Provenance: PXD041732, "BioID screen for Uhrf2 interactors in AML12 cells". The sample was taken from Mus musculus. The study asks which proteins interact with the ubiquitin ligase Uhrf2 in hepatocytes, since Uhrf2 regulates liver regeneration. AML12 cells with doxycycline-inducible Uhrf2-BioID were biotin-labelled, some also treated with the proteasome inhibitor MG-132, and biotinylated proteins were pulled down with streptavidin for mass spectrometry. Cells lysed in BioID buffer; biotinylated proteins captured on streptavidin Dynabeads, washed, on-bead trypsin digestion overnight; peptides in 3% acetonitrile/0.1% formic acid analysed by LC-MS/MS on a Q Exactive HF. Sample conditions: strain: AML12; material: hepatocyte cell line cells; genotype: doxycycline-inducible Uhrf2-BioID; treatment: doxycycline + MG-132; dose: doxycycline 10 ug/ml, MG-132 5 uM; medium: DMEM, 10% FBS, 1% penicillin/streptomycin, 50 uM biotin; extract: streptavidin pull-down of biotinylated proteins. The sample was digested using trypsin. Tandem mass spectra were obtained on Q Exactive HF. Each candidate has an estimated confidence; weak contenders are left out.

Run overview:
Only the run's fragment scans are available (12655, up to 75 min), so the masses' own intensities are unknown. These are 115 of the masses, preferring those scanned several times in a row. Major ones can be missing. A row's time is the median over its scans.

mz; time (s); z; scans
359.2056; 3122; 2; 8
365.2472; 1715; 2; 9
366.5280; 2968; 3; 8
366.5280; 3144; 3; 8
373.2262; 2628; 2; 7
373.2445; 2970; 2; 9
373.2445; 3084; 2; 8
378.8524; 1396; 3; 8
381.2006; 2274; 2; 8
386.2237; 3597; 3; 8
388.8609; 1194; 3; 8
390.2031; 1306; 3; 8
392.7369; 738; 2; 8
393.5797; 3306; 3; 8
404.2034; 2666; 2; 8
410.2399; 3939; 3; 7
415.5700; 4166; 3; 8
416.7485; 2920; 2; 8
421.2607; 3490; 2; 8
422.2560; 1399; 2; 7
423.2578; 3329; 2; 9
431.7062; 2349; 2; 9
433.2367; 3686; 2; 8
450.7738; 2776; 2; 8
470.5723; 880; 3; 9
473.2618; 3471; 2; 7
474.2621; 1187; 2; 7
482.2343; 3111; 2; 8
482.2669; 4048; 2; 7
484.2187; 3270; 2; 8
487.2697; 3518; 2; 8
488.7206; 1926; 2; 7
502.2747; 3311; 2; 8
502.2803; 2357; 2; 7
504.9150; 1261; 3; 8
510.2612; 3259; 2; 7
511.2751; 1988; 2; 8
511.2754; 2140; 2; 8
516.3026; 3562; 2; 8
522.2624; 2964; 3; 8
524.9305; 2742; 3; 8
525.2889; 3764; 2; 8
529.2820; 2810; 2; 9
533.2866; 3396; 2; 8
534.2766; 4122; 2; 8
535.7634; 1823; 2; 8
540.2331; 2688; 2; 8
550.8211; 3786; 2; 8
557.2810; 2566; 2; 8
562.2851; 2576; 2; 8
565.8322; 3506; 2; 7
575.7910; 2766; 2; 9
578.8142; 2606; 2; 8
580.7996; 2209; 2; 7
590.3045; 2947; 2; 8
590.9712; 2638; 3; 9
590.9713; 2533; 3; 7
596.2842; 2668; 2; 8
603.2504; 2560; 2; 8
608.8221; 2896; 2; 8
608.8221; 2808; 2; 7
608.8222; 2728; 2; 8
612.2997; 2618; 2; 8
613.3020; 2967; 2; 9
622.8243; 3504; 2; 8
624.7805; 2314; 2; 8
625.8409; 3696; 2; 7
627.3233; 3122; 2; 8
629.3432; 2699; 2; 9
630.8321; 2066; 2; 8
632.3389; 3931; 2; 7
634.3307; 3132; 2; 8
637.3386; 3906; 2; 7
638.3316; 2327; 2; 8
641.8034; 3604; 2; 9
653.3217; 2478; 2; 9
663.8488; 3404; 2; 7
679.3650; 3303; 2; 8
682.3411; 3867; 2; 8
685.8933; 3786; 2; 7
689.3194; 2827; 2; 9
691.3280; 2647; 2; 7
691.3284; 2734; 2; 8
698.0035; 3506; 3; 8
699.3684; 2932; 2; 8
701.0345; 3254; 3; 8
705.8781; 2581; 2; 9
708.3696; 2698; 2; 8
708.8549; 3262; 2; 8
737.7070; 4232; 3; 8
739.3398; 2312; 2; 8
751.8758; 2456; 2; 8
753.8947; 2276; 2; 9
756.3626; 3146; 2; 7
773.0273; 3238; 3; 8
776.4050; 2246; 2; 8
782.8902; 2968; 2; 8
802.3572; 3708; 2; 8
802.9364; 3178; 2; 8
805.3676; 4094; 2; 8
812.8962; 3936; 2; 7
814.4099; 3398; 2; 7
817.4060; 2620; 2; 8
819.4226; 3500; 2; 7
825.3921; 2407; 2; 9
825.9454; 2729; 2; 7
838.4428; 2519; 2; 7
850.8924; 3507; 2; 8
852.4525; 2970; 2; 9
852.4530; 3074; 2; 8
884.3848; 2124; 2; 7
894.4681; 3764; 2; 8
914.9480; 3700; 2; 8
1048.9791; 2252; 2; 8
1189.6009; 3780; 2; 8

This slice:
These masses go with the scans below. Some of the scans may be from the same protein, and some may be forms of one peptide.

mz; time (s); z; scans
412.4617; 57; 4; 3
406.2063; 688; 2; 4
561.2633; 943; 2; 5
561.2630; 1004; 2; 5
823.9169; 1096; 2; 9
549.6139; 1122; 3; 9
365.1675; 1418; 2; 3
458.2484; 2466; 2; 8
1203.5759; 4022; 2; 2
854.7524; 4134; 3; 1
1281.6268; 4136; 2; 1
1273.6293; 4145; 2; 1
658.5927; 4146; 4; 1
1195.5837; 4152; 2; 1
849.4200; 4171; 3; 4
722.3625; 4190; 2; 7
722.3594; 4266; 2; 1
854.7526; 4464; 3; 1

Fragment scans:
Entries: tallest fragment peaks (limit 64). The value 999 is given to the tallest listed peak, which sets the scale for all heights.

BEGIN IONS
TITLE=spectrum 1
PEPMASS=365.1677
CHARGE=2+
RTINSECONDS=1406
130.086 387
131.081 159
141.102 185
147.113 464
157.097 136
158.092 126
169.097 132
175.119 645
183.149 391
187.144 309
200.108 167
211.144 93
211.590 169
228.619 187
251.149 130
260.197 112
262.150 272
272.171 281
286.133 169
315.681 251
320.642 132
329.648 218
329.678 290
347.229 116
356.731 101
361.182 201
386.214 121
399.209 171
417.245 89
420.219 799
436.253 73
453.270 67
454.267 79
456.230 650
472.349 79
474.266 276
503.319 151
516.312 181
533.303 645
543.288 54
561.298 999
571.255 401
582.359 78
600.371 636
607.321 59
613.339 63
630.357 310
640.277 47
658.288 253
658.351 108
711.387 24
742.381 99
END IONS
Suggested sequence: ASDGHSR [0.99]
From: E3 ubiquitin-protein ligase UHRF2 (Uhrf2, Q7TMI3)
Assignments: 131.081 a_2, 158.092 y_1-NH3, 175.119 y_1, 228.619 y_4^2+, 262.150 y_2, 286.133 y_5^2+, 320.642 y_6-H2O^2+, 329.648 y_6^2+, 399.209 y_3, 456.230 y_4, 571.255 y_5, 640.277 y_6-H2O, 658.288 y_6
Apparently also in the isolation window: VIHEQVNPR [z=3] - 272.171 y_2, 386.214 y_3, 607.321 b_5, 613.339 y_5, 742.381 y_6

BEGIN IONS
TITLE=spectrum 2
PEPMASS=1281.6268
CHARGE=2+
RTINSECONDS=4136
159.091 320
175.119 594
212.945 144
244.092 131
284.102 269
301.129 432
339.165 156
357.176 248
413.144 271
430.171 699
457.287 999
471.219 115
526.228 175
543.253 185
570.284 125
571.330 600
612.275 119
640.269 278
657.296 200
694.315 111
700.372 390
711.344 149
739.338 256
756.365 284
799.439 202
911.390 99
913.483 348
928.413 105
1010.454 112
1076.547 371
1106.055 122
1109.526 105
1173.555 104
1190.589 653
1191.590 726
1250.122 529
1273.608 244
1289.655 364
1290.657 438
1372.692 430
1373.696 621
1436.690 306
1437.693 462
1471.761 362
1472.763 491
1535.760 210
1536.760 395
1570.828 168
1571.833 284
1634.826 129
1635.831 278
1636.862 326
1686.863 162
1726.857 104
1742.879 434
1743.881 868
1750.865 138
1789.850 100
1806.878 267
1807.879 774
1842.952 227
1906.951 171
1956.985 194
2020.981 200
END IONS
Suggested sequence: WNELNVGDVVM(ox)VNYNVENPGKR [0.99]
From: E3 ubiquitin-protein ligase UHRF2 (Uhrf2, Q7TMI3)
Assignments: 159.091 immonium W, 175.119 y_1, 244.092 int(NE), 284.102 b_2-NH3, 301.129 b_2, 339.165 int(NEL-H2O), 357.176 int(NEL), 413.144 b_3-NH3, 430.171 b_3, 457.287 y_4, 471.219 int(NELN), 526.228 b_4-NH3, 543.253 b_4, 571.330 y_5, 640.269 b_5-NH3, 657.296 b_5, 700.372 y_6, 739.338 b_6-NH3, 756.365 b_6, 799.439 y_7, 911.390 b_8-NH3, 913.483 y_8, 928.413 b_8, 1010.454 b_9-NH3, 1076.547 y_9, 1109.526 b_10-NH3, 1173.555 y_10-NH3, 1190.589 y_10, 1191.590 y_10 M+1, 1289.655 y_11, 1290.657 y_11 M+1, 1372.692 y_12-CH4SO, 1373.696 y_12-CH4SO M+1, 1436.690 y_12, 1437.693 y_12 M+1, 1471.761 y_13-CH4SO, 1472.763 y_13-CH4SO M+1, 1535.760 y_13, 1570.828 y_14-CH4SO, 1571.833 y_14-CH4SO M+1, 1634.826 y_14, 1742.879 y_16-CH4SO, 1743.881 y_16-CH4SO M+1, 1789.850 y_16-NH3, 1806.878 y_16

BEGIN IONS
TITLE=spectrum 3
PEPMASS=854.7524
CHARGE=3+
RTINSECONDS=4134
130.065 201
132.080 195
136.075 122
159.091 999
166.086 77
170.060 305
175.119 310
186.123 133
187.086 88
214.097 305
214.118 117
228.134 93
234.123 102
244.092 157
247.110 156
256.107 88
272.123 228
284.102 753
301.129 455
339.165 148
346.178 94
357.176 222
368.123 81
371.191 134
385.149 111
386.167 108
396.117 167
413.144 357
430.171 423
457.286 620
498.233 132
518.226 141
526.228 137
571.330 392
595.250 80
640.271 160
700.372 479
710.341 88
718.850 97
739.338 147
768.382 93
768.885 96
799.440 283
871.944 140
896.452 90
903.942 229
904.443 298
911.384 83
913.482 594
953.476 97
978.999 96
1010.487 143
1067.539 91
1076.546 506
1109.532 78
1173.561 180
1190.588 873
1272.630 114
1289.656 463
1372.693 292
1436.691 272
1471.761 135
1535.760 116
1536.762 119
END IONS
Same neutral mass as scan 2, at another charge and at about the same time. Shared peaks include that scan's y_6, y_7, y_8, y_9, y_10, y_11, y_12 and y_13.
Suggested sequence: WNELNVGDVVM(ox)VNYNVENPGKR [0.99]
From: E3 ubiquitin-protein ligase UHRF2 (Uhrf2, Q7TMI3)
Assignments: 136.075 immonium Y, 159.091 immonium W, 175.119 y_1, 186.123 int(GK), 214.118 int(NV), 228.134 int(LN), 244.092 int(NE), 247.110 int(VM(ox)), 272.123 int(VGD), 284.102 b_2-NH3, 301.129 b_2, 339.165 int(NEL-H2O), 346.178 int(VVM(ox)), 357.176 int(NEL), 371.191 int(VGDV), 386.167 int(NVGD), 413.144 b_3-NH3, 430.171 b_3, 457.286 y_4, 526.228 b_4-NH3, 571.330 y_5, 640.271 b_5-NH3, 700.372 y_6, 710.341 y_12-NH3^2+, 718.850 y_12^2+, 739.338 b_6-NH3, 768.382 y_13^2+, 768.885 y_13^2+ M+1, 799.440 y_7, 871.944 y_16-CH4SO^2+, 896.452 y_8-NH3, 903.942 y_16^2+, 904.443 y_16^2+ M+1, 911.384 b_8-NH3, 913.482 y_8, 953.476 y_17^2+, 1010.487 y_18^2+, 1076.546 y_9, 1109.532 b_10-NH3, 1173.561 y_10-NH3, 1190.588 y_10, 1272.630 y_11-NH3, 1289.656 y_11, 1372.693 y_12-CH4SO, 1436.691 y_12, 1471.761 y_13-CH4SO, 1535.760 y_13, 1536.762 y_13 M+1

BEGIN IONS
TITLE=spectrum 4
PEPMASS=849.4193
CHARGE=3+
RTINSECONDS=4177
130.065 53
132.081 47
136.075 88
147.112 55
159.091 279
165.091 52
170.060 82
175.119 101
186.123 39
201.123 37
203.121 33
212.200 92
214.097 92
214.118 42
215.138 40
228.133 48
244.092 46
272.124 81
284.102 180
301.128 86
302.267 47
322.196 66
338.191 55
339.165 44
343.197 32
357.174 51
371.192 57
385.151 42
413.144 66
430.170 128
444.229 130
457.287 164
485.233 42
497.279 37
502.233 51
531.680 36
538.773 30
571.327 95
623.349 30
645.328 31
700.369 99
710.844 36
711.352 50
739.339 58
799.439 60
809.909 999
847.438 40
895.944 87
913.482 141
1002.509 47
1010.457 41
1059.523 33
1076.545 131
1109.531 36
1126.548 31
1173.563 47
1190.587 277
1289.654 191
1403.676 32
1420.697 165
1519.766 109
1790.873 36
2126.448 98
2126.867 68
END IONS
Against scan 3, the neutral mass is about 16.00 Da lighter. Recurring here: that scan's y_4, y_5, y_6, y_7, y_8, y_9, y_10 and y_11. Moved by the same mass, divided by the ion's charge: scan 3's y_12 to 1420.697, y_12^2+ to 710.844, y_13 to 1519.766, y_16^2+ to 895.944.
Suggested sequence: WNELNVGDVVMVNYNVENPGKR [0.99]
From: E3 ubiquitin-protein ligase UHRF2 (Uhrf2, Q7TMI3)
Assignments: 136.075 immonium Y, 159.091 immonium W, 175.119 y_1, 186.123 int(GK), 214.118 int(NV), 228.133 int(LN), 244.092 int(NE), 272.124 int(VGD), 284.102 b_2-NH3, 301.128 b_2, 339.165 int(NEL-H2O), 357.174 int(NEL), 371.192 int(VGDV), 413.144 b_3-NH3, 430.170 b_3, 444.229 int(VMVN), 457.287 y_4, 538.773 y_9^2+, 571.327 y_5, 645.328 y_11^2+, 700.369 y_6, 710.844 y_12^2+, 711.352 y_12^2+ M+1, 739.339 b_6-NH3, 799.439 y_7, 895.944 y_16^2+, 913.482 y_8, 1010.457 b_9-NH3, 1059.523 y_9-NH3, 1076.545 y_9, 1109.531 b_10-NH3, 1126.548 b_10, 1173.563 y_10-NH3, 1190.587 y_10, 1289.654 y_11, 1403.676 y_12-NH3, 1420.697 y_12, 1519.766 y_13, 1790.873 y_16

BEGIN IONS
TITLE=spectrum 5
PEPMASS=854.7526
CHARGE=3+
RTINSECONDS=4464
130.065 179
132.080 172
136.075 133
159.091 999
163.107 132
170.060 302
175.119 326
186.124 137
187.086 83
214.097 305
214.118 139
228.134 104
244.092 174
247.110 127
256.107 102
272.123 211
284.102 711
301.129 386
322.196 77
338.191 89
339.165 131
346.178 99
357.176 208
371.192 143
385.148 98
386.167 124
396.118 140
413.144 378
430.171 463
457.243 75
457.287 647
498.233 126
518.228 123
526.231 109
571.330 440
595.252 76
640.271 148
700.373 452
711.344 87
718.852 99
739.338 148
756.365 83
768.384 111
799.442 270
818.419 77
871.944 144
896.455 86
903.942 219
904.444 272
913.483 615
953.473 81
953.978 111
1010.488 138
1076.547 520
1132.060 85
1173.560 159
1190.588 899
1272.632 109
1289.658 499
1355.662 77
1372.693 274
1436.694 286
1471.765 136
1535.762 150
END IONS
The same precursor as scan 3, but 6 min later. Recurring here: scan 3's y_11, y_12, y_12^2+, y_13, y_13^2+, y_16^2+, y_17^2+ and y_18^2+.
Suggested sequence: WNELNVGDVVM(ox)VNYNVENPGKR [0.99]
From: E3 ubiquitin-protein ligase UHRF2 (Uhrf2, Q7TMI3)
Assignments: 136.075 immonium Y, 159.091 immonium W, 175.119 y_1, 186.124 int(GK), 214.118 int(NV), 228.134 int(LN), 244.092 int(NE), 247.110 int(VM(ox)), 272.123 int(VGD), 284.102 b_2-NH3, 301.129 b_2, 339.165 int(NEL-H2O), 346.178 int(VVM(ox)), 357.176 int(NEL), 371.192 int(VGDV), 386.167 int(NVGD), 413.144 b_3-NH3, 430.171 b_3, 457.243 y_8^2+, 457.287 y_4, 526.231 b_4-NH3, 571.330 y_5, 640.271 b_5-NH3, 700.373 y_6, 718.852 y_12^2+, 739.338 b_6-NH3, 756.365 b_6, 768.384 y_13^2+, 799.442 y_7, 871.944 y_16-CH4SO^2+, 896.455 y_8-NH3, 903.942 y_16^2+, 904.444 y_16^2+ M+1, 913.483 y_8, 953.473 y_17^2+, 953.978 y_17^2+ M+1, 1010.488 y_18^2+, 1076.547 y_9, 1173.560 y_10-NH3, 1190.588 y_10, 1272.632 y_11-NH3, 1289.658 y_11, 1372.693 y_12-CH4SO, 1436.694 y_12, 1471.765 y_13-CH4SO, 1535.762 y_13

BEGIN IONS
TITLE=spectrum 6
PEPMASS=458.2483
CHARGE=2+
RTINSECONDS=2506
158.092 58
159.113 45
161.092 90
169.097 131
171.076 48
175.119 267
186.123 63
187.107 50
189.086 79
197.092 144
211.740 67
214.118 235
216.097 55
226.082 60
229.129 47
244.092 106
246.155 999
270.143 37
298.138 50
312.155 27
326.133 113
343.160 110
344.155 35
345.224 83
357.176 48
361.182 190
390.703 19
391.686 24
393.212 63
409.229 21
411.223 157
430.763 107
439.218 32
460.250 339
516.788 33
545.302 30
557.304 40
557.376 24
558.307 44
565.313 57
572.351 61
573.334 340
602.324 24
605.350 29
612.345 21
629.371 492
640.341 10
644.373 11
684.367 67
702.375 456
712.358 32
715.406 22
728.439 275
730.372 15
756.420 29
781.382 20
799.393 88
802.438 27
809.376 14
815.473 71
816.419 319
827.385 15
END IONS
Suggested sequence: VNELVDAR [0.99]
From: E3 ubiquitin-protein ligase UHRF2 (Uhrf2, Q7TMI3)
Assignments: 158.092 y_1-NH3, 175.119 y_1, 186.123 a_2, 197.092 b_2-NH3, 214.118 b_2, 216.097 int(NE-CO), 226.082 int(NE-H2O), 229.129 y_2-NH3, 244.092 int(NE), 246.155 y_2, 326.133 b_3-NH3, 343.160 b_3, 344.155 y_3-NH3, 357.176 int(NEL), 361.182 y_3, 439.218 b_4-NH3, 460.250 y_4, 573.334 y_5, 684.367 y_6-H2O, 702.375 y_6, 799.393 y_7-NH3, 816.419 y_7
Apparently also in the isolation window: TSVGNIAVR [z=2] - 189.086 b_2, 345.224 y_3, 572.351 y_5, 629.371 y_6, 728.439 y_7, 815.473 y_8

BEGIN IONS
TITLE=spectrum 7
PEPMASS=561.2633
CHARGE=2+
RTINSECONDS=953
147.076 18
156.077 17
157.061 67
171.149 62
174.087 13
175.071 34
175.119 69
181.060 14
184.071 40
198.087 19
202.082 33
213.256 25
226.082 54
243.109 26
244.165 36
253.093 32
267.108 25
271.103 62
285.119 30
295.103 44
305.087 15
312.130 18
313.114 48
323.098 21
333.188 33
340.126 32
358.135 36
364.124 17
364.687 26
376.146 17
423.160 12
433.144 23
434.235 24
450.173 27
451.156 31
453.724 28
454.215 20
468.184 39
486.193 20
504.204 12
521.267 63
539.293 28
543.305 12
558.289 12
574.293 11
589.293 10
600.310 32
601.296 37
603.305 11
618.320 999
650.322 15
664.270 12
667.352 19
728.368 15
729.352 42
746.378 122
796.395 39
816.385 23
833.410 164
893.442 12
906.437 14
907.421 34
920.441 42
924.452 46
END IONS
Suggested sequence: GGSSSQPSTSAR [0.99]
From: E3 ubiquitin-protein ligase UHRF2 (Uhrf2, Q7TMI3)
Assignments: 147.076 int(SS-CO), 157.061 int(SS-H2O), 174.087 a_3, 175.071 int(SS), 175.119 y_1, 184.071 b_3-H2O, 202.082 b_3, 271.103 b_4-H2O, 333.188 y_3, 358.135 b_5-H2O, 364.687 y_7-H2O^2+, 376.146 b_5, 434.235 y_4, 486.193 b_6-H2O, 504.204 b_6, 521.267 y_5, 600.310 y_6-H2O, 601.296 y_6-NH3, 618.320 y_6, 728.368 y_7-H2O, 729.352 y_7-NH3, 746.378 y_7, 816.385 y_8-NH3, 833.410 y_8, 920.441 y_9

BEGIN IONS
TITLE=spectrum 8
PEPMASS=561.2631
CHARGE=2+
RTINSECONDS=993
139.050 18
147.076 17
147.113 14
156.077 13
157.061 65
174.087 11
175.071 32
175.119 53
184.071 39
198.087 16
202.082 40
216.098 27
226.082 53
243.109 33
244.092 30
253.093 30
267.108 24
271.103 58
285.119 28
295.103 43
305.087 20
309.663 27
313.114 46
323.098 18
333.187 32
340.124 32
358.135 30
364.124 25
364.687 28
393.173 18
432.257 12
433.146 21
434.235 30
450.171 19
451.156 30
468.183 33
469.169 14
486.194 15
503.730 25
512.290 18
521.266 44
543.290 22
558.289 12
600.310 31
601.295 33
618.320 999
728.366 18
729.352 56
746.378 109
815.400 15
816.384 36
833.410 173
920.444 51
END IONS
The same precursor as scan 7. The peaks in common include that scan's y_1, y_3, y_4, y_5, y_6, y_7, y_8 and y_9.
Suggested sequence: GGSSSQPSTSAR [0.99]
From: E3 ubiquitin-protein ligase UHRF2 (Uhrf2, Q7TMI3)
Assignments: 147.076 int(SS-CO), 157.061 int(SS-H2O), 174.087 a_3, 175.071 int(SS), 175.119 y_1, 184.071 b_3-H2O, 198.087 int(SQ-H2O), 202.082 b_3, 216.098 int(SQ), 271.103 b_4-H2O, 309.663 y_6^2+, 333.187 y_3, 358.135 b_5-H2O, 364.687 y_7-H2O^2+, 434.235 y_4, 486.194 b_6-H2O, 521.266 y_5, 600.310 y_6-H2O, 601.295 y_6-NH3, 618.320 y_6, 728.366 y_7-H2O, 729.352 y_7-NH3, 746.378 y_7, 815.400 y_8-H2O, 816.384 y_8-NH3, 833.410 y_8, 920.444 y_9

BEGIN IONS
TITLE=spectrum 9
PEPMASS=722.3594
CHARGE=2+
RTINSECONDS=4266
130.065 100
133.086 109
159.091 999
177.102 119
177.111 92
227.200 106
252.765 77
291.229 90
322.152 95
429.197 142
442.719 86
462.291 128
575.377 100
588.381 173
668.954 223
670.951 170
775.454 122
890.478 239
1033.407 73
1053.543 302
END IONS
Suggested sequence: GFWYDAEITTLK [0.90]
From: E3 ubiquitin-protein ligase UHRF2 (Uhrf2, Q7TMI3)
Assignments: 159.091 immonium W, 177.102 a_2, 429.197 int(DAEI), 462.291 y_4, 575.377 y_5, 775.454 y_7, 890.478 y_8, 1053.543 y_9

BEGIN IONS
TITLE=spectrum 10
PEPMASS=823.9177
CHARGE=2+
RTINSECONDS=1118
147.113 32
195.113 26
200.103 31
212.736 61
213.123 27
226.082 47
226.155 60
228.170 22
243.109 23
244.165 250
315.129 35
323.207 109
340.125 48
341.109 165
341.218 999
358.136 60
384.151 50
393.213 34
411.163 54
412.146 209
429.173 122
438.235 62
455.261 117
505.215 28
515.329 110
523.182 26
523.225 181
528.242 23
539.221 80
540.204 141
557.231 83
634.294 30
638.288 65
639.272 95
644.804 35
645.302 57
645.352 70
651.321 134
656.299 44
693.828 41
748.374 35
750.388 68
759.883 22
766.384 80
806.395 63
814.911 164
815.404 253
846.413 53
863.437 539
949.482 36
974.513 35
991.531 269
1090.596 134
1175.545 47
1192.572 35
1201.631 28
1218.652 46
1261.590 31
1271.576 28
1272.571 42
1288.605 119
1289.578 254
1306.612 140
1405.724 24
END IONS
Suggested sequence: QNDAQVKPSSHNPPK [0.99]
From: E3 ubiquitin-protein ligase UHRF2 (Uhrf2, Q7TMI3)
Assignments: 147.113 y_1, 195.113 int(PP), 200.103 int(AQ), 226.082 b_2-NH3, 226.155 y_2-H2O, 228.170 int(VK), 243.109 b_2, 244.165 y_2, 315.129 int(DAQ), 323.207 y_3-H2O, 340.125 b_3-H2O, 341.109 b_3-NH3, 341.218 y_3, 358.136 b_3, 411.163 b_4-H2O, 412.146 b_4-NH3, 429.173 b_4, 438.235 y_4-NH3, 455.261 y_4, 523.225 int(PSSHN), 539.221 b_5-H2O, 540.204 b_5-NH3, 557.231 b_5, 638.288 b_6-H2O, 639.272 b_6-NH3, 644.804 b_12-H2O^2+, 645.302 b_12-NH3^2+, 645.352 y_12^2+, 656.299 b_6, 693.828 b_13-NH3^2+, 748.374 y_7-H2O, 759.883 y_14^2+, 766.384 y_7, 814.911 parent-H2O^2+, 815.404 parent-NH3^2+, 846.413 y_8-NH3, 863.437 y_8, 974.513 y_9-NH3, 991.531 y_9, 1090.596 y_10, 1175.545 b_11-NH3, 1192.572 b_11, 1201.631 y_11-NH3, 1218.652 y_11, 1288.605 b_12-H2O, 1289.578 b_12-NH3, 1306.612 b_12

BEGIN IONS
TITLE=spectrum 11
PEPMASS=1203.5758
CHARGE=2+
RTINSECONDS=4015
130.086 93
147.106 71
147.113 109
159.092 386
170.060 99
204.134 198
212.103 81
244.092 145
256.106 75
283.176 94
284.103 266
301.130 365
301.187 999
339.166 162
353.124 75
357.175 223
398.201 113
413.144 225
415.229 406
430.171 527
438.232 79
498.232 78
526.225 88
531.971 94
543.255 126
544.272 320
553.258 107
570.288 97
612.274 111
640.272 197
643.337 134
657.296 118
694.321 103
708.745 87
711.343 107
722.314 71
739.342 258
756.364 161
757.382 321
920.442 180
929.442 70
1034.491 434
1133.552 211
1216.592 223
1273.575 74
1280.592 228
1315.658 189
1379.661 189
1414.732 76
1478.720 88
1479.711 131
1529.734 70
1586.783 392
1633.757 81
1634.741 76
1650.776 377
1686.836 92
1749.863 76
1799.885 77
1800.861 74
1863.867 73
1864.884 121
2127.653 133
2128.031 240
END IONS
Against scan 3, the neutral mass is about 156.10 Da lighter. Shared peaks include scan 3's b_2 and b_3. Moved by the same mass: that scan's y_4 to 301.187 (y_3 here), y_5 to 415.229 (y_4 here), y_6 to 544.272 (y_5 here), y_7 to 643.337 (y_6 here), y_8 to 757.382 (y_7 here).
Suggested sequence: WNELNVGDVVM(ox)VNYNVENPGK [0.99]
From: E3 ubiquitin-protein ligase UHRF2 (Uhrf2, Q7TMI3)
Assignments: 130.086 y_1-NH3, 147.113 y_1, 159.092 immonium W, 204.134 y_2, 212.103 int(NP), 244.092 int(NE), 283.176 y_3-H2O, 284.103 b_2-NH3, 301.130 b_2, 301.187 y_3, 339.166 int(NEL-H2O), 357.175 int(NEL), 398.201 y_4-NH3, 413.144 b_3-NH3, 415.229 y_4, 430.171 b_3, 526.225 b_4-NH3, 543.255 b_4, 544.272 y_5, 640.272 b_5-NH3, 643.337 y_6, 657.296 b_5, 739.342 b_6-NH3, 756.364 b_6, 757.382 y_7, 920.442 y_8, 1034.491 y_9, 1133.552 y_10, 1216.592 y_11-CH4SO, 1273.575 b_11, 1280.592 y_11, 1315.658 y_12-CH4SO, 1379.661 y_12, 1414.732 y_13-CH4SO, 1478.720 y_13, 1479.711 y_13 M+1, 1586.783 y_15-CH4SO, 1633.757 y_15-NH3, 1650.776 y_15, 1799.885 y_17-CH4SO, 1863.867 y_17, 1864.884 y_17 M+1

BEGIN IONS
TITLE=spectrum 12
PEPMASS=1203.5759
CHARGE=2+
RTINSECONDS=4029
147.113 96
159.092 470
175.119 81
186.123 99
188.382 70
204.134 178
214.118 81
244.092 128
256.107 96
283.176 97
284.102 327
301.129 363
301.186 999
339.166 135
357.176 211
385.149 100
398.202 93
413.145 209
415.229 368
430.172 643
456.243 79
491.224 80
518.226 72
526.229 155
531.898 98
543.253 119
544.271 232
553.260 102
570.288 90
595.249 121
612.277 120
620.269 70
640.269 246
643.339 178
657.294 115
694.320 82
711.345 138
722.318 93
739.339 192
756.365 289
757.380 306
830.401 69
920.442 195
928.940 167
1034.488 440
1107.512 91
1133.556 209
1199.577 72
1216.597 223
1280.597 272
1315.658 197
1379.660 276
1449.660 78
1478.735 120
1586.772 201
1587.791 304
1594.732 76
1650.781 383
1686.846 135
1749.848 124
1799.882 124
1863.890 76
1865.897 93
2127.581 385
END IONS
Same precursor as scan 11 and at about the same time. The peaks in common include that scan's y_8, y_9, y_10, y_11, y_12, y_13, y_15 and y_17.
Suggested sequence: WNELNVGDVVM(ox)VNYNVENPGK [0.99]
From: E3 ubiquitin-protein ligase UHRF2 (Uhrf2, Q7TMI3)
Assignments: 147.113 y_1, 159.092 immonium W, 186.123 y_2-H2O, 204.134 y_2, 214.118 int(NV), 244.092 int(NE), 283.176 y_3-H2O, 284.102 b_2-NH3, 301.129 b_2, 301.186 y_3, 339.166 int(NEL-H2O), 357.176 int(NEL), 398.202 y_4-NH3, 413.145 b_3-NH3, 415.229 y_4, 430.172 b_3, 456.243 int(ELNV), 491.224 int(VNYN), 526.229 b_4-NH3, 543.253 b_4, 544.271 y_5, 640.269 b_5-NH3, 643.339 y_6, 657.294 b_5, 739.339 b_6-NH3, 756.365 b_6, 757.380 y_7, 920.442 y_8, 1034.488 y_9, 1133.556 y_10, 1216.597 y_11-CH4SO, 1280.597 y_11, 1315.658 y_12-CH4SO, 1379.660 y_12, 1478.735 y_13, 1586.772 y_15-CH4SO, 1650.781 y_15, 1749.848 y_16, 1799.882 y_17-CH4SO, 1863.890 y_17

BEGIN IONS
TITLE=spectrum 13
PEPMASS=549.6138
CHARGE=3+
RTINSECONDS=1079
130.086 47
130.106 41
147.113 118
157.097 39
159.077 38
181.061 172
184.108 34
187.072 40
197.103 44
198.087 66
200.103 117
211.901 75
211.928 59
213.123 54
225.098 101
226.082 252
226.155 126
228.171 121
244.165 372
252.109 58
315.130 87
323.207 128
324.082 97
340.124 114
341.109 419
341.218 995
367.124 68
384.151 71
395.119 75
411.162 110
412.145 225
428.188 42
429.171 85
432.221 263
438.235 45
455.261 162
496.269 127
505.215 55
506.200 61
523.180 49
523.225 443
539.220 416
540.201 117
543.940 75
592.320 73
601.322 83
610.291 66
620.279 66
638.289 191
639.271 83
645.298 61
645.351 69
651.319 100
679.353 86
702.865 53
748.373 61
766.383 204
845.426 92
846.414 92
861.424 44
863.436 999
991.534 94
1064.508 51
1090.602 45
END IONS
Same neutral mass as scan 10, at another charge. Recurring here: that scan's y_2, y_3, y_4, y_7, y_8, y_9, y_10 and y_12^2+.
Suggested sequence: QNDAQVKPSSHNPPK [0.99]
From: E3 ubiquitin-protein ligase UHRF2 (Uhrf2, Q7TMI3)
Assignments: 130.086 y_1-NH3, 147.113 y_1, 159.077 int(DA-CO), 187.072 int(DA), 200.103 int(AQ), 225.098 b_2-H2O, 226.082 b_2-NH3, 226.155 y_2-H2O, 228.171 int(VK), 244.165 y_2, 252.109 int(HN), 315.130 int(DAQ), 323.207 y_3-H2O, 340.124 b_3-H2O, 341.109 b_3-NH3, 341.218 y_3, 411.162 b_4-H2O, 412.145 b_4-NH3, 429.171 b_4, 432.221 y_8^2+, 438.235 y_4-NH3, 455.261 y_4, 496.269 y_9^2+, 523.225 int(PSSHN), 539.220 b_5-H2O, 540.201 b_5-NH3, 543.940 parent-NH3^3+, 592.320 y_5, 601.322 y_11-NH3^2+, 620.279 int(PSSHNP), 638.289 b_6-H2O, 639.271 b_6-NH3, 645.298 b_12-NH3^2+, 645.351 y_12^2+, 679.353 y_6, 702.865 y_13^2+, 748.373 y_7-H2O, 766.383 y_7, 845.426 y_8-H2O, 846.414 y_8-NH3, 863.436 y_8, 991.534 y_9, 1090.602 y_10

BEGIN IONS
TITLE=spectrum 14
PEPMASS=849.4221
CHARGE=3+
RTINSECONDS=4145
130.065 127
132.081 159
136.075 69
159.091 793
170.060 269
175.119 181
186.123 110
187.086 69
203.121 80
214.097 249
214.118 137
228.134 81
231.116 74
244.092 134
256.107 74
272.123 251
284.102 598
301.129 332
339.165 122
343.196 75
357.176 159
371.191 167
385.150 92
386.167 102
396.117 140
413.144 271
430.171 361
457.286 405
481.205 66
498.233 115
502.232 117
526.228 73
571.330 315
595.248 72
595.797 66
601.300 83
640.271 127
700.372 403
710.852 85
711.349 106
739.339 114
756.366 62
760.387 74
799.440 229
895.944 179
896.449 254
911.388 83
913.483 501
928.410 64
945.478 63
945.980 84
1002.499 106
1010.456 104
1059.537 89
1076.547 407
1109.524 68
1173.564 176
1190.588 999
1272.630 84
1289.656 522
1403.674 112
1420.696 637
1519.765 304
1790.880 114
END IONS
Same precursor as scan 4. The peaks in common include scan 4's y_9, y_10, y_11, y_12, y_12^2+, y_13, y_16 and y_16^2+.
Suggested sequence: WNELNVGDVVMVNYNVENPGKR [0.99]
From: E3 ubiquitin-protein ligase UHRF2 (Uhrf2, Q7TMI3)
Assignments: 136.075 immonium Y, 159.091 immonium W, 175.119 y_1, 186.123 int(GK), 203.121 int(VM-CO), 214.118 int(NV), 228.134 int(LN), 231.116 int(VM), 244.092 int(NE), 272.123 int(VGD), 284.102 b_2-NH3, 301.129 b_2, 339.165 int(NEL-H2O), 357.176 int(NEL), 371.191 int(VGDV), 386.167 int(NVGD), 413.144 b_3-NH3, 430.171 b_3, 457.286 y_4, 526.228 b_4-NH3, 571.330 y_5, 595.797 y_10^2+, 640.271 b_5-NH3, 700.372 y_6, 710.852 y_12^2+, 711.349 y_12^2+ M+1, 739.339 b_6-NH3, 756.366 b_6, 760.387 y_13^2+, 799.440 y_7, 895.944 y_16^2+, 896.449 y_8-NH3, 911.388 b_8-NH3, 913.483 y_8, 928.410 b_8, 945.478 y_17^2+, 945.980 y_17^2+ M+1, 1002.499 y_18^2+, 1010.456 b_9-NH3, 1076.547 y_9, 1109.524 b_10-NH3, 1173.564 y_10-NH3, 1190.588 y_10, 1272.630 y_11-NH3, 1289.656 y_11, 1403.674 y_12-NH3, 1420.696 y_12, 1519.765 y_13, 1790.880 y_16

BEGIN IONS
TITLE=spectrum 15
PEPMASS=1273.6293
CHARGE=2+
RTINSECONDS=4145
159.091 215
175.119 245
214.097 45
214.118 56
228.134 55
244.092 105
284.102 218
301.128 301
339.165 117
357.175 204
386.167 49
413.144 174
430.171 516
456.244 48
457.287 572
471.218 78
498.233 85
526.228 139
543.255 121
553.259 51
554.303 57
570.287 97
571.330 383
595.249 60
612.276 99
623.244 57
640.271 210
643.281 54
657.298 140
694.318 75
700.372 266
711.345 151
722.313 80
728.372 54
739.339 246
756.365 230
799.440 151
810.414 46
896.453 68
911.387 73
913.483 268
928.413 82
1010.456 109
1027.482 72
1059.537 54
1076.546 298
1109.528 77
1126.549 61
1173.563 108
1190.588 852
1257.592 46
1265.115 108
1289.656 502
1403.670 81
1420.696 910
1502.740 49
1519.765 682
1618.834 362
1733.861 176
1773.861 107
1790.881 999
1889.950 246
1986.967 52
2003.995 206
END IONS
The same neutral mass as scan 14, in a different charge state and at about the same time. The peaks in common include scan 14's y_7, y_8, y_9, y_10, y_11, y_12, y_13 and y_16.
Suggested sequence: WNELNVGDVVMVNYNVENPGKR [0.99]
From: E3 ubiquitin-protein ligase UHRF2 (Uhrf2, Q7TMI3)
Assignments: 159.091 immonium W, 175.119 y_1, 214.118 int(NV), 228.134 int(LN), 244.092 int(NE), 284.102 b_2-NH3, 301.128 b_2, 339.165 int(NEL-H2O), 357.175 int(NEL), 386.167 int(NVGD), 413.144 b_3-NH3, 430.171 b_3, 456.244 int(ELNV), 457.287 y_4, 471.218 int(NELN), 526.228 b_4-NH3, 543.255 b_4, 554.303 y_5-NH3, 571.330 y_5, 640.271 b_5-NH3, 657.298 b_5, 700.372 y_6, 728.372 a_6, 739.339 b_6-NH3, 756.365 b_6, 799.440 y_7, 896.453 y_8-NH3, 911.387 b_8-NH3, 913.483 y_8, 928.413 b_8, 1010.456 b_9-NH3, 1027.482 b_9, 1076.546 y_9, 1109.528 b_10-NH3, 1126.549 b_10, 1173.563 y_10-NH3, 1190.588 y_10, 1257.592 b_11, 1265.115 parent-NH3^2+, 1289.656 y_11, 1403.670 y_12-NH3, 1420.696 y_12, 1502.740 y_13-NH3, 1519.765 y_13, 1618.834 y_14, 1733.861 y_15, 1773.861 y_16-NH3, 1790.881 y_16, 1889.950 y_17, 1986.967 y_18-NH3, 2003.995 y_18

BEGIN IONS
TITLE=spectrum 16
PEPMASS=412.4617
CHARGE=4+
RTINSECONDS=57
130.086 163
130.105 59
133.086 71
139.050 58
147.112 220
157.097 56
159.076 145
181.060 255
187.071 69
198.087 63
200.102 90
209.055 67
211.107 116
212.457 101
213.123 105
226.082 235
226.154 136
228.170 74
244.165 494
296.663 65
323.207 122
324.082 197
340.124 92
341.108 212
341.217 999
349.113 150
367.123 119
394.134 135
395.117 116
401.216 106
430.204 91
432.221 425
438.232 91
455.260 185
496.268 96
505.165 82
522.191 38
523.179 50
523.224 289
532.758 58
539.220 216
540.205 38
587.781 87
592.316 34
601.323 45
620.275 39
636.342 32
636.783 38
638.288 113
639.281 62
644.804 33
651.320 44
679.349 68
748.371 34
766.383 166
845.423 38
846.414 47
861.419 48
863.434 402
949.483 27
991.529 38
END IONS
The same neutral mass as scan 13, at another charge, but 17 min earlier. Recurring here: that scan's y_4, y_5, y_6, y_7, y_8, y_8^2+, y_9 and y_9^2+.
Suggested sequence: QNDAQVKPSSHNPPK [0.99]
From: E3 ubiquitin-protein ligase UHRF2 (Uhrf2, Q7TMI3)
Assignments: 130.086 y_1-NH3, 147.112 y_1, 159.076 int(DA-CO), 187.071 int(DA), 200.102 int(AQ), 226.082 b_2-NH3, 226.154 y_2-H2O, 228.170 int(VK), 244.165 y_2, 296.663 y_5^2+, 323.207 y_3-H2O, 340.124 b_3-H2O, 341.108 b_3-NH3, 341.217 y_3, 432.221 y_8^2+, 438.232 y_4-NH3, 455.260 y_4, 496.268 y_9^2+, 523.224 int(PSSHN), 539.220 b_5-H2O, 540.205 b_5-NH3, 587.781 b_11-H2O^2+, 592.316 y_5, 601.323 y_11-NH3^2+, 620.275 int(PSSHNP), 636.342 y_12-H2O^2+, 638.288 b_6-H2O, 644.804 b_12-H2O^2+, 679.349 y_6, 748.371 y_7-H2O, 766.383 y_7, 845.423 y_8-H2O, 846.414 y_8-NH3, 863.434 y_8, 991.529 y_9

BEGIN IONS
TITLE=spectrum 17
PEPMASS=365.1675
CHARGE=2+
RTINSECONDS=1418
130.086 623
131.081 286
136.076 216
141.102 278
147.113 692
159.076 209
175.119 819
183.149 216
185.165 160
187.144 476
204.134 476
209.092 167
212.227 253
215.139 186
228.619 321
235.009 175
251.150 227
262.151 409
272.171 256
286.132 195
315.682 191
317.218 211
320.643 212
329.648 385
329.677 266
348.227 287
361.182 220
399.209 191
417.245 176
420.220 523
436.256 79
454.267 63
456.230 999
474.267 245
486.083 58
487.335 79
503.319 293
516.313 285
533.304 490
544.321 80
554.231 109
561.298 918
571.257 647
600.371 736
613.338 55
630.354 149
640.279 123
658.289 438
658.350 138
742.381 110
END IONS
Same precursor as scan 1 and at about the same time. Shared peaks include scan 1's y_2, y_3, y_4, y_4^2+, y_5, y_5^2+, y_6 and y_6^2+.
Suggested sequence: ASDGHSR [0.99]
From: E3 ubiquitin-protein ligase UHRF2 (Uhrf2, Q7TMI3)
Assignments: 131.081 a_2, 159.076 b_2, 175.119 y_1, 228.619 y_4^2+, 262.151 y_2, 286.132 y_5^2+, 320.643 y_6-H2O^2+, 329.648 y_6^2+, 399.209 y_3, 456.230 y_4, 554.231 y_5-NH3, 571.257 y_5, 640.279 y_6-H2O, 658.289 y_6
Apparently also in the isolation window: APSLADR [z=2] - 361.182 y_3, 474.267 y_4, 561.298 y_5, 658.350 y_6

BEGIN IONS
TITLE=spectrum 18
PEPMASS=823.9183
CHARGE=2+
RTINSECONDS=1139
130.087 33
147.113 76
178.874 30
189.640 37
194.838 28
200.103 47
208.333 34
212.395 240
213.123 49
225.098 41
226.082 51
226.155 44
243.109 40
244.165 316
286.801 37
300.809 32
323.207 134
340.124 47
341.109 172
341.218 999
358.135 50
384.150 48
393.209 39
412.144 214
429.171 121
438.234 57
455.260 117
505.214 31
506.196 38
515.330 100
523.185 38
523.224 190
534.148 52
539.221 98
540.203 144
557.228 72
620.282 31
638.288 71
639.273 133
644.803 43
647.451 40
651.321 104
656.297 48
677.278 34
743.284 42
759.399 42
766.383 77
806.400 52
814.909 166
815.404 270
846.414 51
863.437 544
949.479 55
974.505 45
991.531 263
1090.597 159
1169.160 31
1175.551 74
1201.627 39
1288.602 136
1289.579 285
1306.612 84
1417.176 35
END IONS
The same precursor as scan 10 and at about the same time. Shared peaks include that scan's y_1, y_2, y_3, y_4, y_7, y_8, y_9 and y_10.
Suggested sequence: QNDAQVKPSSHNPPK [0.99]
From: E3 ubiquitin-protein ligase UHRF2 (Uhrf2, Q7TMI3)
Assignments: 130.087 y_1-NH3, 147.113 y_1, 200.103 int(AQ), 225.098 b_2-H2O, 226.082 b_2-NH3, 226.155 y_2-H2O, 243.109 b_2, 244.165 y_2, 323.207 y_3-H2O, 340.124 b_3-H2O, 341.109 b_3-NH3, 341.218 y_3, 358.135 b_3, 412.144 b_4-NH3, 429.171 b_4, 438.234 y_4-NH3, 455.260 y_4, 523.224 int(PSSHN), 539.221 b_5-H2O, 540.203 b_5-NH3, 557.228 b_5, 620.282 int(PSSHNP), 638.288 b_6-H2O, 639.273 b_6-NH3, 644.803 b_12-H2O^2+, 656.297 b_6, 766.383 y_7, 814.909 parent-H2O^2+, 815.404 parent-NH3^2+, 846.414 y_8-NH3, 863.437 y_8, 974.505 y_9-NH3, 991.531 y_9, 1090.597 y_10, 1175.551 b_11-NH3, 1201.627 y_11-NH3, 1288.602 b_12-H2O, 1289.579 b_12-NH3, 1306.612 b_12

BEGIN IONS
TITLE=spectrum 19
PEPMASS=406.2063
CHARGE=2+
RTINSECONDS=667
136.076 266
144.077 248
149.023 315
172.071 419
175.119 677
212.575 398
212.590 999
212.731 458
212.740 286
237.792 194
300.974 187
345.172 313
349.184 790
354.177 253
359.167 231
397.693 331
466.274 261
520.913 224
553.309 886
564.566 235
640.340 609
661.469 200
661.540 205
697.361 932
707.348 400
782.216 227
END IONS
Suggested sequence: NGSSYKR [0.99]
From: E3 ubiquitin-protein ligase UHRF2 (Uhrf2, Q7TMI3)
Assignments: 136.076 immonium Y, 144.077 a_2, 172.071 b_2, 175.119 y_1, 349.184 y_6^2+, 397.693 parent-NH3^2+, 466.274 y_3, 553.309 y_4, 640.340 y_5, 697.361 y_6

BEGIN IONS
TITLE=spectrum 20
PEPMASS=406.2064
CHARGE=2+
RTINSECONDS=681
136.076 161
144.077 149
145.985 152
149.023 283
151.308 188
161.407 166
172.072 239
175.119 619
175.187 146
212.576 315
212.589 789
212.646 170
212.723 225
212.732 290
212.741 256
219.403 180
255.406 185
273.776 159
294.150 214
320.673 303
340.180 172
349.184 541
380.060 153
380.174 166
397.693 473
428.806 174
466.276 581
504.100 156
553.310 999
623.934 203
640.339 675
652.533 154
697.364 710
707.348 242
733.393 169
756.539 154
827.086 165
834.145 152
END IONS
The same precursor as scan 19 and at about the same time. The peaks in common include scan 19's b_2, y_1, y_3, y_4, y_5, y_6 and y_6^2+.
Suggested sequence: NGSSYKR [0.99]
From: E3 ubiquitin-protein ligase UHRF2 (Uhrf2, Q7TMI3)
Assignments: 136.076 immonium Y, 144.077 a_2, 172.072 b_2, 175.119 y_1, 320.673 y_5^2+, 340.180 y_6-H2O^2+, 349.184 y_6^2+, 397.693 parent-NH3^2+, 466.276 y_3, 553.310 y_4, 640.339 y_5, 697.364 y_6

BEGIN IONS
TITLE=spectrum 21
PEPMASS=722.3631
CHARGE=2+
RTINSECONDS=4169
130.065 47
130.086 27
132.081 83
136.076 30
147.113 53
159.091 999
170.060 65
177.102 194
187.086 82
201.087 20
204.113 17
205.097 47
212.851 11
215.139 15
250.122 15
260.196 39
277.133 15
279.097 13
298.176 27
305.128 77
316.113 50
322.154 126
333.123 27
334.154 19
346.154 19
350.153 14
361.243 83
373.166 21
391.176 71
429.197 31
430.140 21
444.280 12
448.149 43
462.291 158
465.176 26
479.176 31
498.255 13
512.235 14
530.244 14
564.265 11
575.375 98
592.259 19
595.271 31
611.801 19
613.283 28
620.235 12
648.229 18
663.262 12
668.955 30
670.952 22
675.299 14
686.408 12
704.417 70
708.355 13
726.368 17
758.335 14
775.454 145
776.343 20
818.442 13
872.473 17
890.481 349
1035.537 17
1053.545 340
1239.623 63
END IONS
Same precursor as scan 9, but 2 min earlier. The peaks in common include scan 9's y_4, y_5, y_7, y_8 and y_9.
Suggested sequence: GFWYDAEITTLK [0.99]
From: E3 ubiquitin-protein ligase UHRF2 (Uhrf2, Q7TMI3)
Assignments: 130.086 y_1-NH3, 136.076 immonium Y, 147.113 y_1, 159.091 immonium W, 177.102 a_2, 187.086 b_2-H2O, 201.087 int(AE), 205.097 b_2, 215.139 int(IT), 260.196 y_2, 279.097 int(YD), 316.113 int(DAE), 334.154 int(FW), 361.243 y_3, 373.166 b_3-H2O, 391.176 b_3, 429.197 int(DAEI), 444.280 y_4-H2O, 462.291 y_4, 465.176 int(WYD), 479.176 int(YDAE), 575.375 y_5, 611.801 y_10-NH3^2+, 686.408 y_6-H2O, 704.417 y_6, 775.454 y_7, 872.473 y_8-H2O, 890.481 y_8, 1035.537 y_9-H2O, 1053.545 y_9, 1239.623 y_10

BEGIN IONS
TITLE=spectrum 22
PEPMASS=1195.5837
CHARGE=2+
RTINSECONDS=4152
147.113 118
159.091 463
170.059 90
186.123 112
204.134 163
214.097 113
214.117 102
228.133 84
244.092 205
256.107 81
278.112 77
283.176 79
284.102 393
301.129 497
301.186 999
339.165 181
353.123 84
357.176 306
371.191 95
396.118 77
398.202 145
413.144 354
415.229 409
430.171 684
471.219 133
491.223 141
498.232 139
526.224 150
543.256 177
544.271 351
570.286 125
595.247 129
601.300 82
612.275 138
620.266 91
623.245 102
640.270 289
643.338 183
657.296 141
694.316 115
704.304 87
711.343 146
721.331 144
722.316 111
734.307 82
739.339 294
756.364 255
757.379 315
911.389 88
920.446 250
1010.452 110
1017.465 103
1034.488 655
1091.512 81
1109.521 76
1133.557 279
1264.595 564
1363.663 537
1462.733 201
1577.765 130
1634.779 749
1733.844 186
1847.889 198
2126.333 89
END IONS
Compared with scan 11, the neutral mass is about 15.98 Da lighter. The peaks in common include that scan's y_3, y_4, y_5, y_6, y_7, y_8, y_9 and y_10. Moved by the same mass: scan 11's y_11 to 1264.595, y_12 to 1363.663, y_13 to 1462.733, y_15 to 1634.779, y_17 to 1847.889.
Suggested sequence: WNELNVGDVVMVNYNVENPGK [0.90]
From: E3 ubiquitin-protein ligase UHRF2 (Uhrf2, Q7TMI3)
Assignments: 147.113 y_1, 159.091 immonium W, 186.123 y_2-H2O, 204.134 y_2, 214.117 int(NV), 228.133 int(LN), 244.092 int(NE), 278.112 int(NY), 283.176 y_3-H2O, 284.102 b_2-NH3, 301.129 b_2, 301.186 y_3, 339.165 int(NEL-H2O), 357.176 int(NEL), 371.191 int(VGDV), 398.202 y_4-NH3, 413.144 b_3-NH3, 415.229 y_4, 430.171 b_3, 471.219 int(NELN), 491.223 int(VNYN), 526.224 b_4-NH3, 543.256 b_4, 544.271 y_5, 640.270 b_5-NH3, 643.338 y_6, 657.296 b_5, 739.339 b_6-NH3, 756.364 b_6, 757.379 y_7, 911.389 b_8-NH3, 920.446 y_8, 1010.452 b_9-NH3, 1017.465 y_9-NH3, 1034.488 y_9, 1109.521 b_10-NH3, 1133.557 y_10, 1264.595 y_11, 1363.663 y_12, 1462.733 y_13, 1577.765 y_14, 1634.779 y_15, 1733.844 y_16, 1847.889 y_17

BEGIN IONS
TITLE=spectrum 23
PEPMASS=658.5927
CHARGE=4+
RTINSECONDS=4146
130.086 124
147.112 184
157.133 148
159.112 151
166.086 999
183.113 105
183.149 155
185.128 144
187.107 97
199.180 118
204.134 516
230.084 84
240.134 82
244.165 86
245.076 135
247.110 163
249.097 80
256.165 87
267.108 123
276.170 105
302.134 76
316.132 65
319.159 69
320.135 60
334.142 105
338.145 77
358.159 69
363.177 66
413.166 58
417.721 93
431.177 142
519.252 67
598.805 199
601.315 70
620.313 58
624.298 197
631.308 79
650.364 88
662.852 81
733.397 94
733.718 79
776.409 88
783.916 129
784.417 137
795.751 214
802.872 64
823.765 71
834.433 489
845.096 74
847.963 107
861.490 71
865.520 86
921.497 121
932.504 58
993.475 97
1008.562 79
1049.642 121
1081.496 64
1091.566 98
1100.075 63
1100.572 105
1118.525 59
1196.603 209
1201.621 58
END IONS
Suggested sequence: VM(ox)SVDEIFKIEKPGAHPISFADGK [0.99]
From: E3 ubiquitin-protein ligase UHRF2 (Uhrf2, Q7TMI3)
Assignments: 130.086 y_1-NH3, 147.112 y_1, 183.113 b_2-CH4SO, 187.107 y_2-NH3, 204.134 y_2, 245.076 int(DE), 247.110 b_2, 276.170 int(FK), 302.134 y_3-NH3, 316.132 b_3-H2O, 319.159 y_3, 334.142 b_3, 358.159 int(DEI), 363.177 int(PGAH), 417.721 y_8^2+, 431.177 int(SVDE), 519.252 y_5-H2O, 598.805 y_12^2+, 624.298 y_6, 631.308 int(PISFAD), 662.852 y_13^2+, 733.718 y_20^3+, 783.916 y_15^2+, 784.417 y_15^2+ M+1, 795.751 y_22^3+, 834.433 y_8, 847.963 y_16^2+, 921.497 y_17^2+, 1091.566 y_20-NH3^2+, 1100.075 y_20^2+, 1100.572 y_20^2+ M+1, 1196.603 y_12

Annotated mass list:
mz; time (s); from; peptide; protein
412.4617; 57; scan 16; QNDAQVKPSSHNPPK; Uhrf2
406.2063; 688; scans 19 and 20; NGSSYKR; Uhrf2
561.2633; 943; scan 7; GGSSSQPSTSAR; Uhrf2
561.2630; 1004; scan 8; GGSSSQPSTSAR; Uhrf2
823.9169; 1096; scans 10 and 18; QNDAQVKPSSHNPPK; Uhrf2
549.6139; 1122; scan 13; QNDAQVKPSSHNPPK; Uhrf2
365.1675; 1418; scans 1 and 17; ASDGHSR; Uhrf2
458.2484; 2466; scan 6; VNELVDAR; Uhrf2
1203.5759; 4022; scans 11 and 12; WNELNVGDVVM(ox)VNYNVENPGK; Uhrf2
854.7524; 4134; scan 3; WNELNVGDVVM(ox)VNYNVENPGKR; Uhrf2
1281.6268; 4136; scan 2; WNELNVGDVVM(ox)VNYNVENPGKR; Uhrf2
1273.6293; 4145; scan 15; WNELNVGDVVMVNYNVENPGKR; Uhrf2
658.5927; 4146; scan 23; VM(ox)SVDEIFKIEKPGAHPISFADGK; Uhrf2
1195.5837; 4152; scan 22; WNELNVGDVVMVNYNVENPGK; Uhrf2
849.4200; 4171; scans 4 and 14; WNELNVGDVVMVNYNVENPGKR; Uhrf2
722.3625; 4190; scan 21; GFWYDAEITTLK; Uhrf2
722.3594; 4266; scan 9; GFWYDAEITTLK; Uhrf2
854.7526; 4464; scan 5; WNELNVGDVVM(ox)VNYNVENPGKR; Uhrf2

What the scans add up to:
- Scans 1, 2, 3, 4, 5, 6, 7, 8, 9, 10, 11, 12, 13, 14, 15, 16, 17, 18, 19, 20, 21, 22 and 23: 9 peptides of E3 ubiquitin-protein ligase UHRF2 (Uhrf2, Q7TMI3). These scans cover residues 85-99, 106-117, 130-137, 155-161, 168-174, 240-273 and 300-323 of its 803 residues.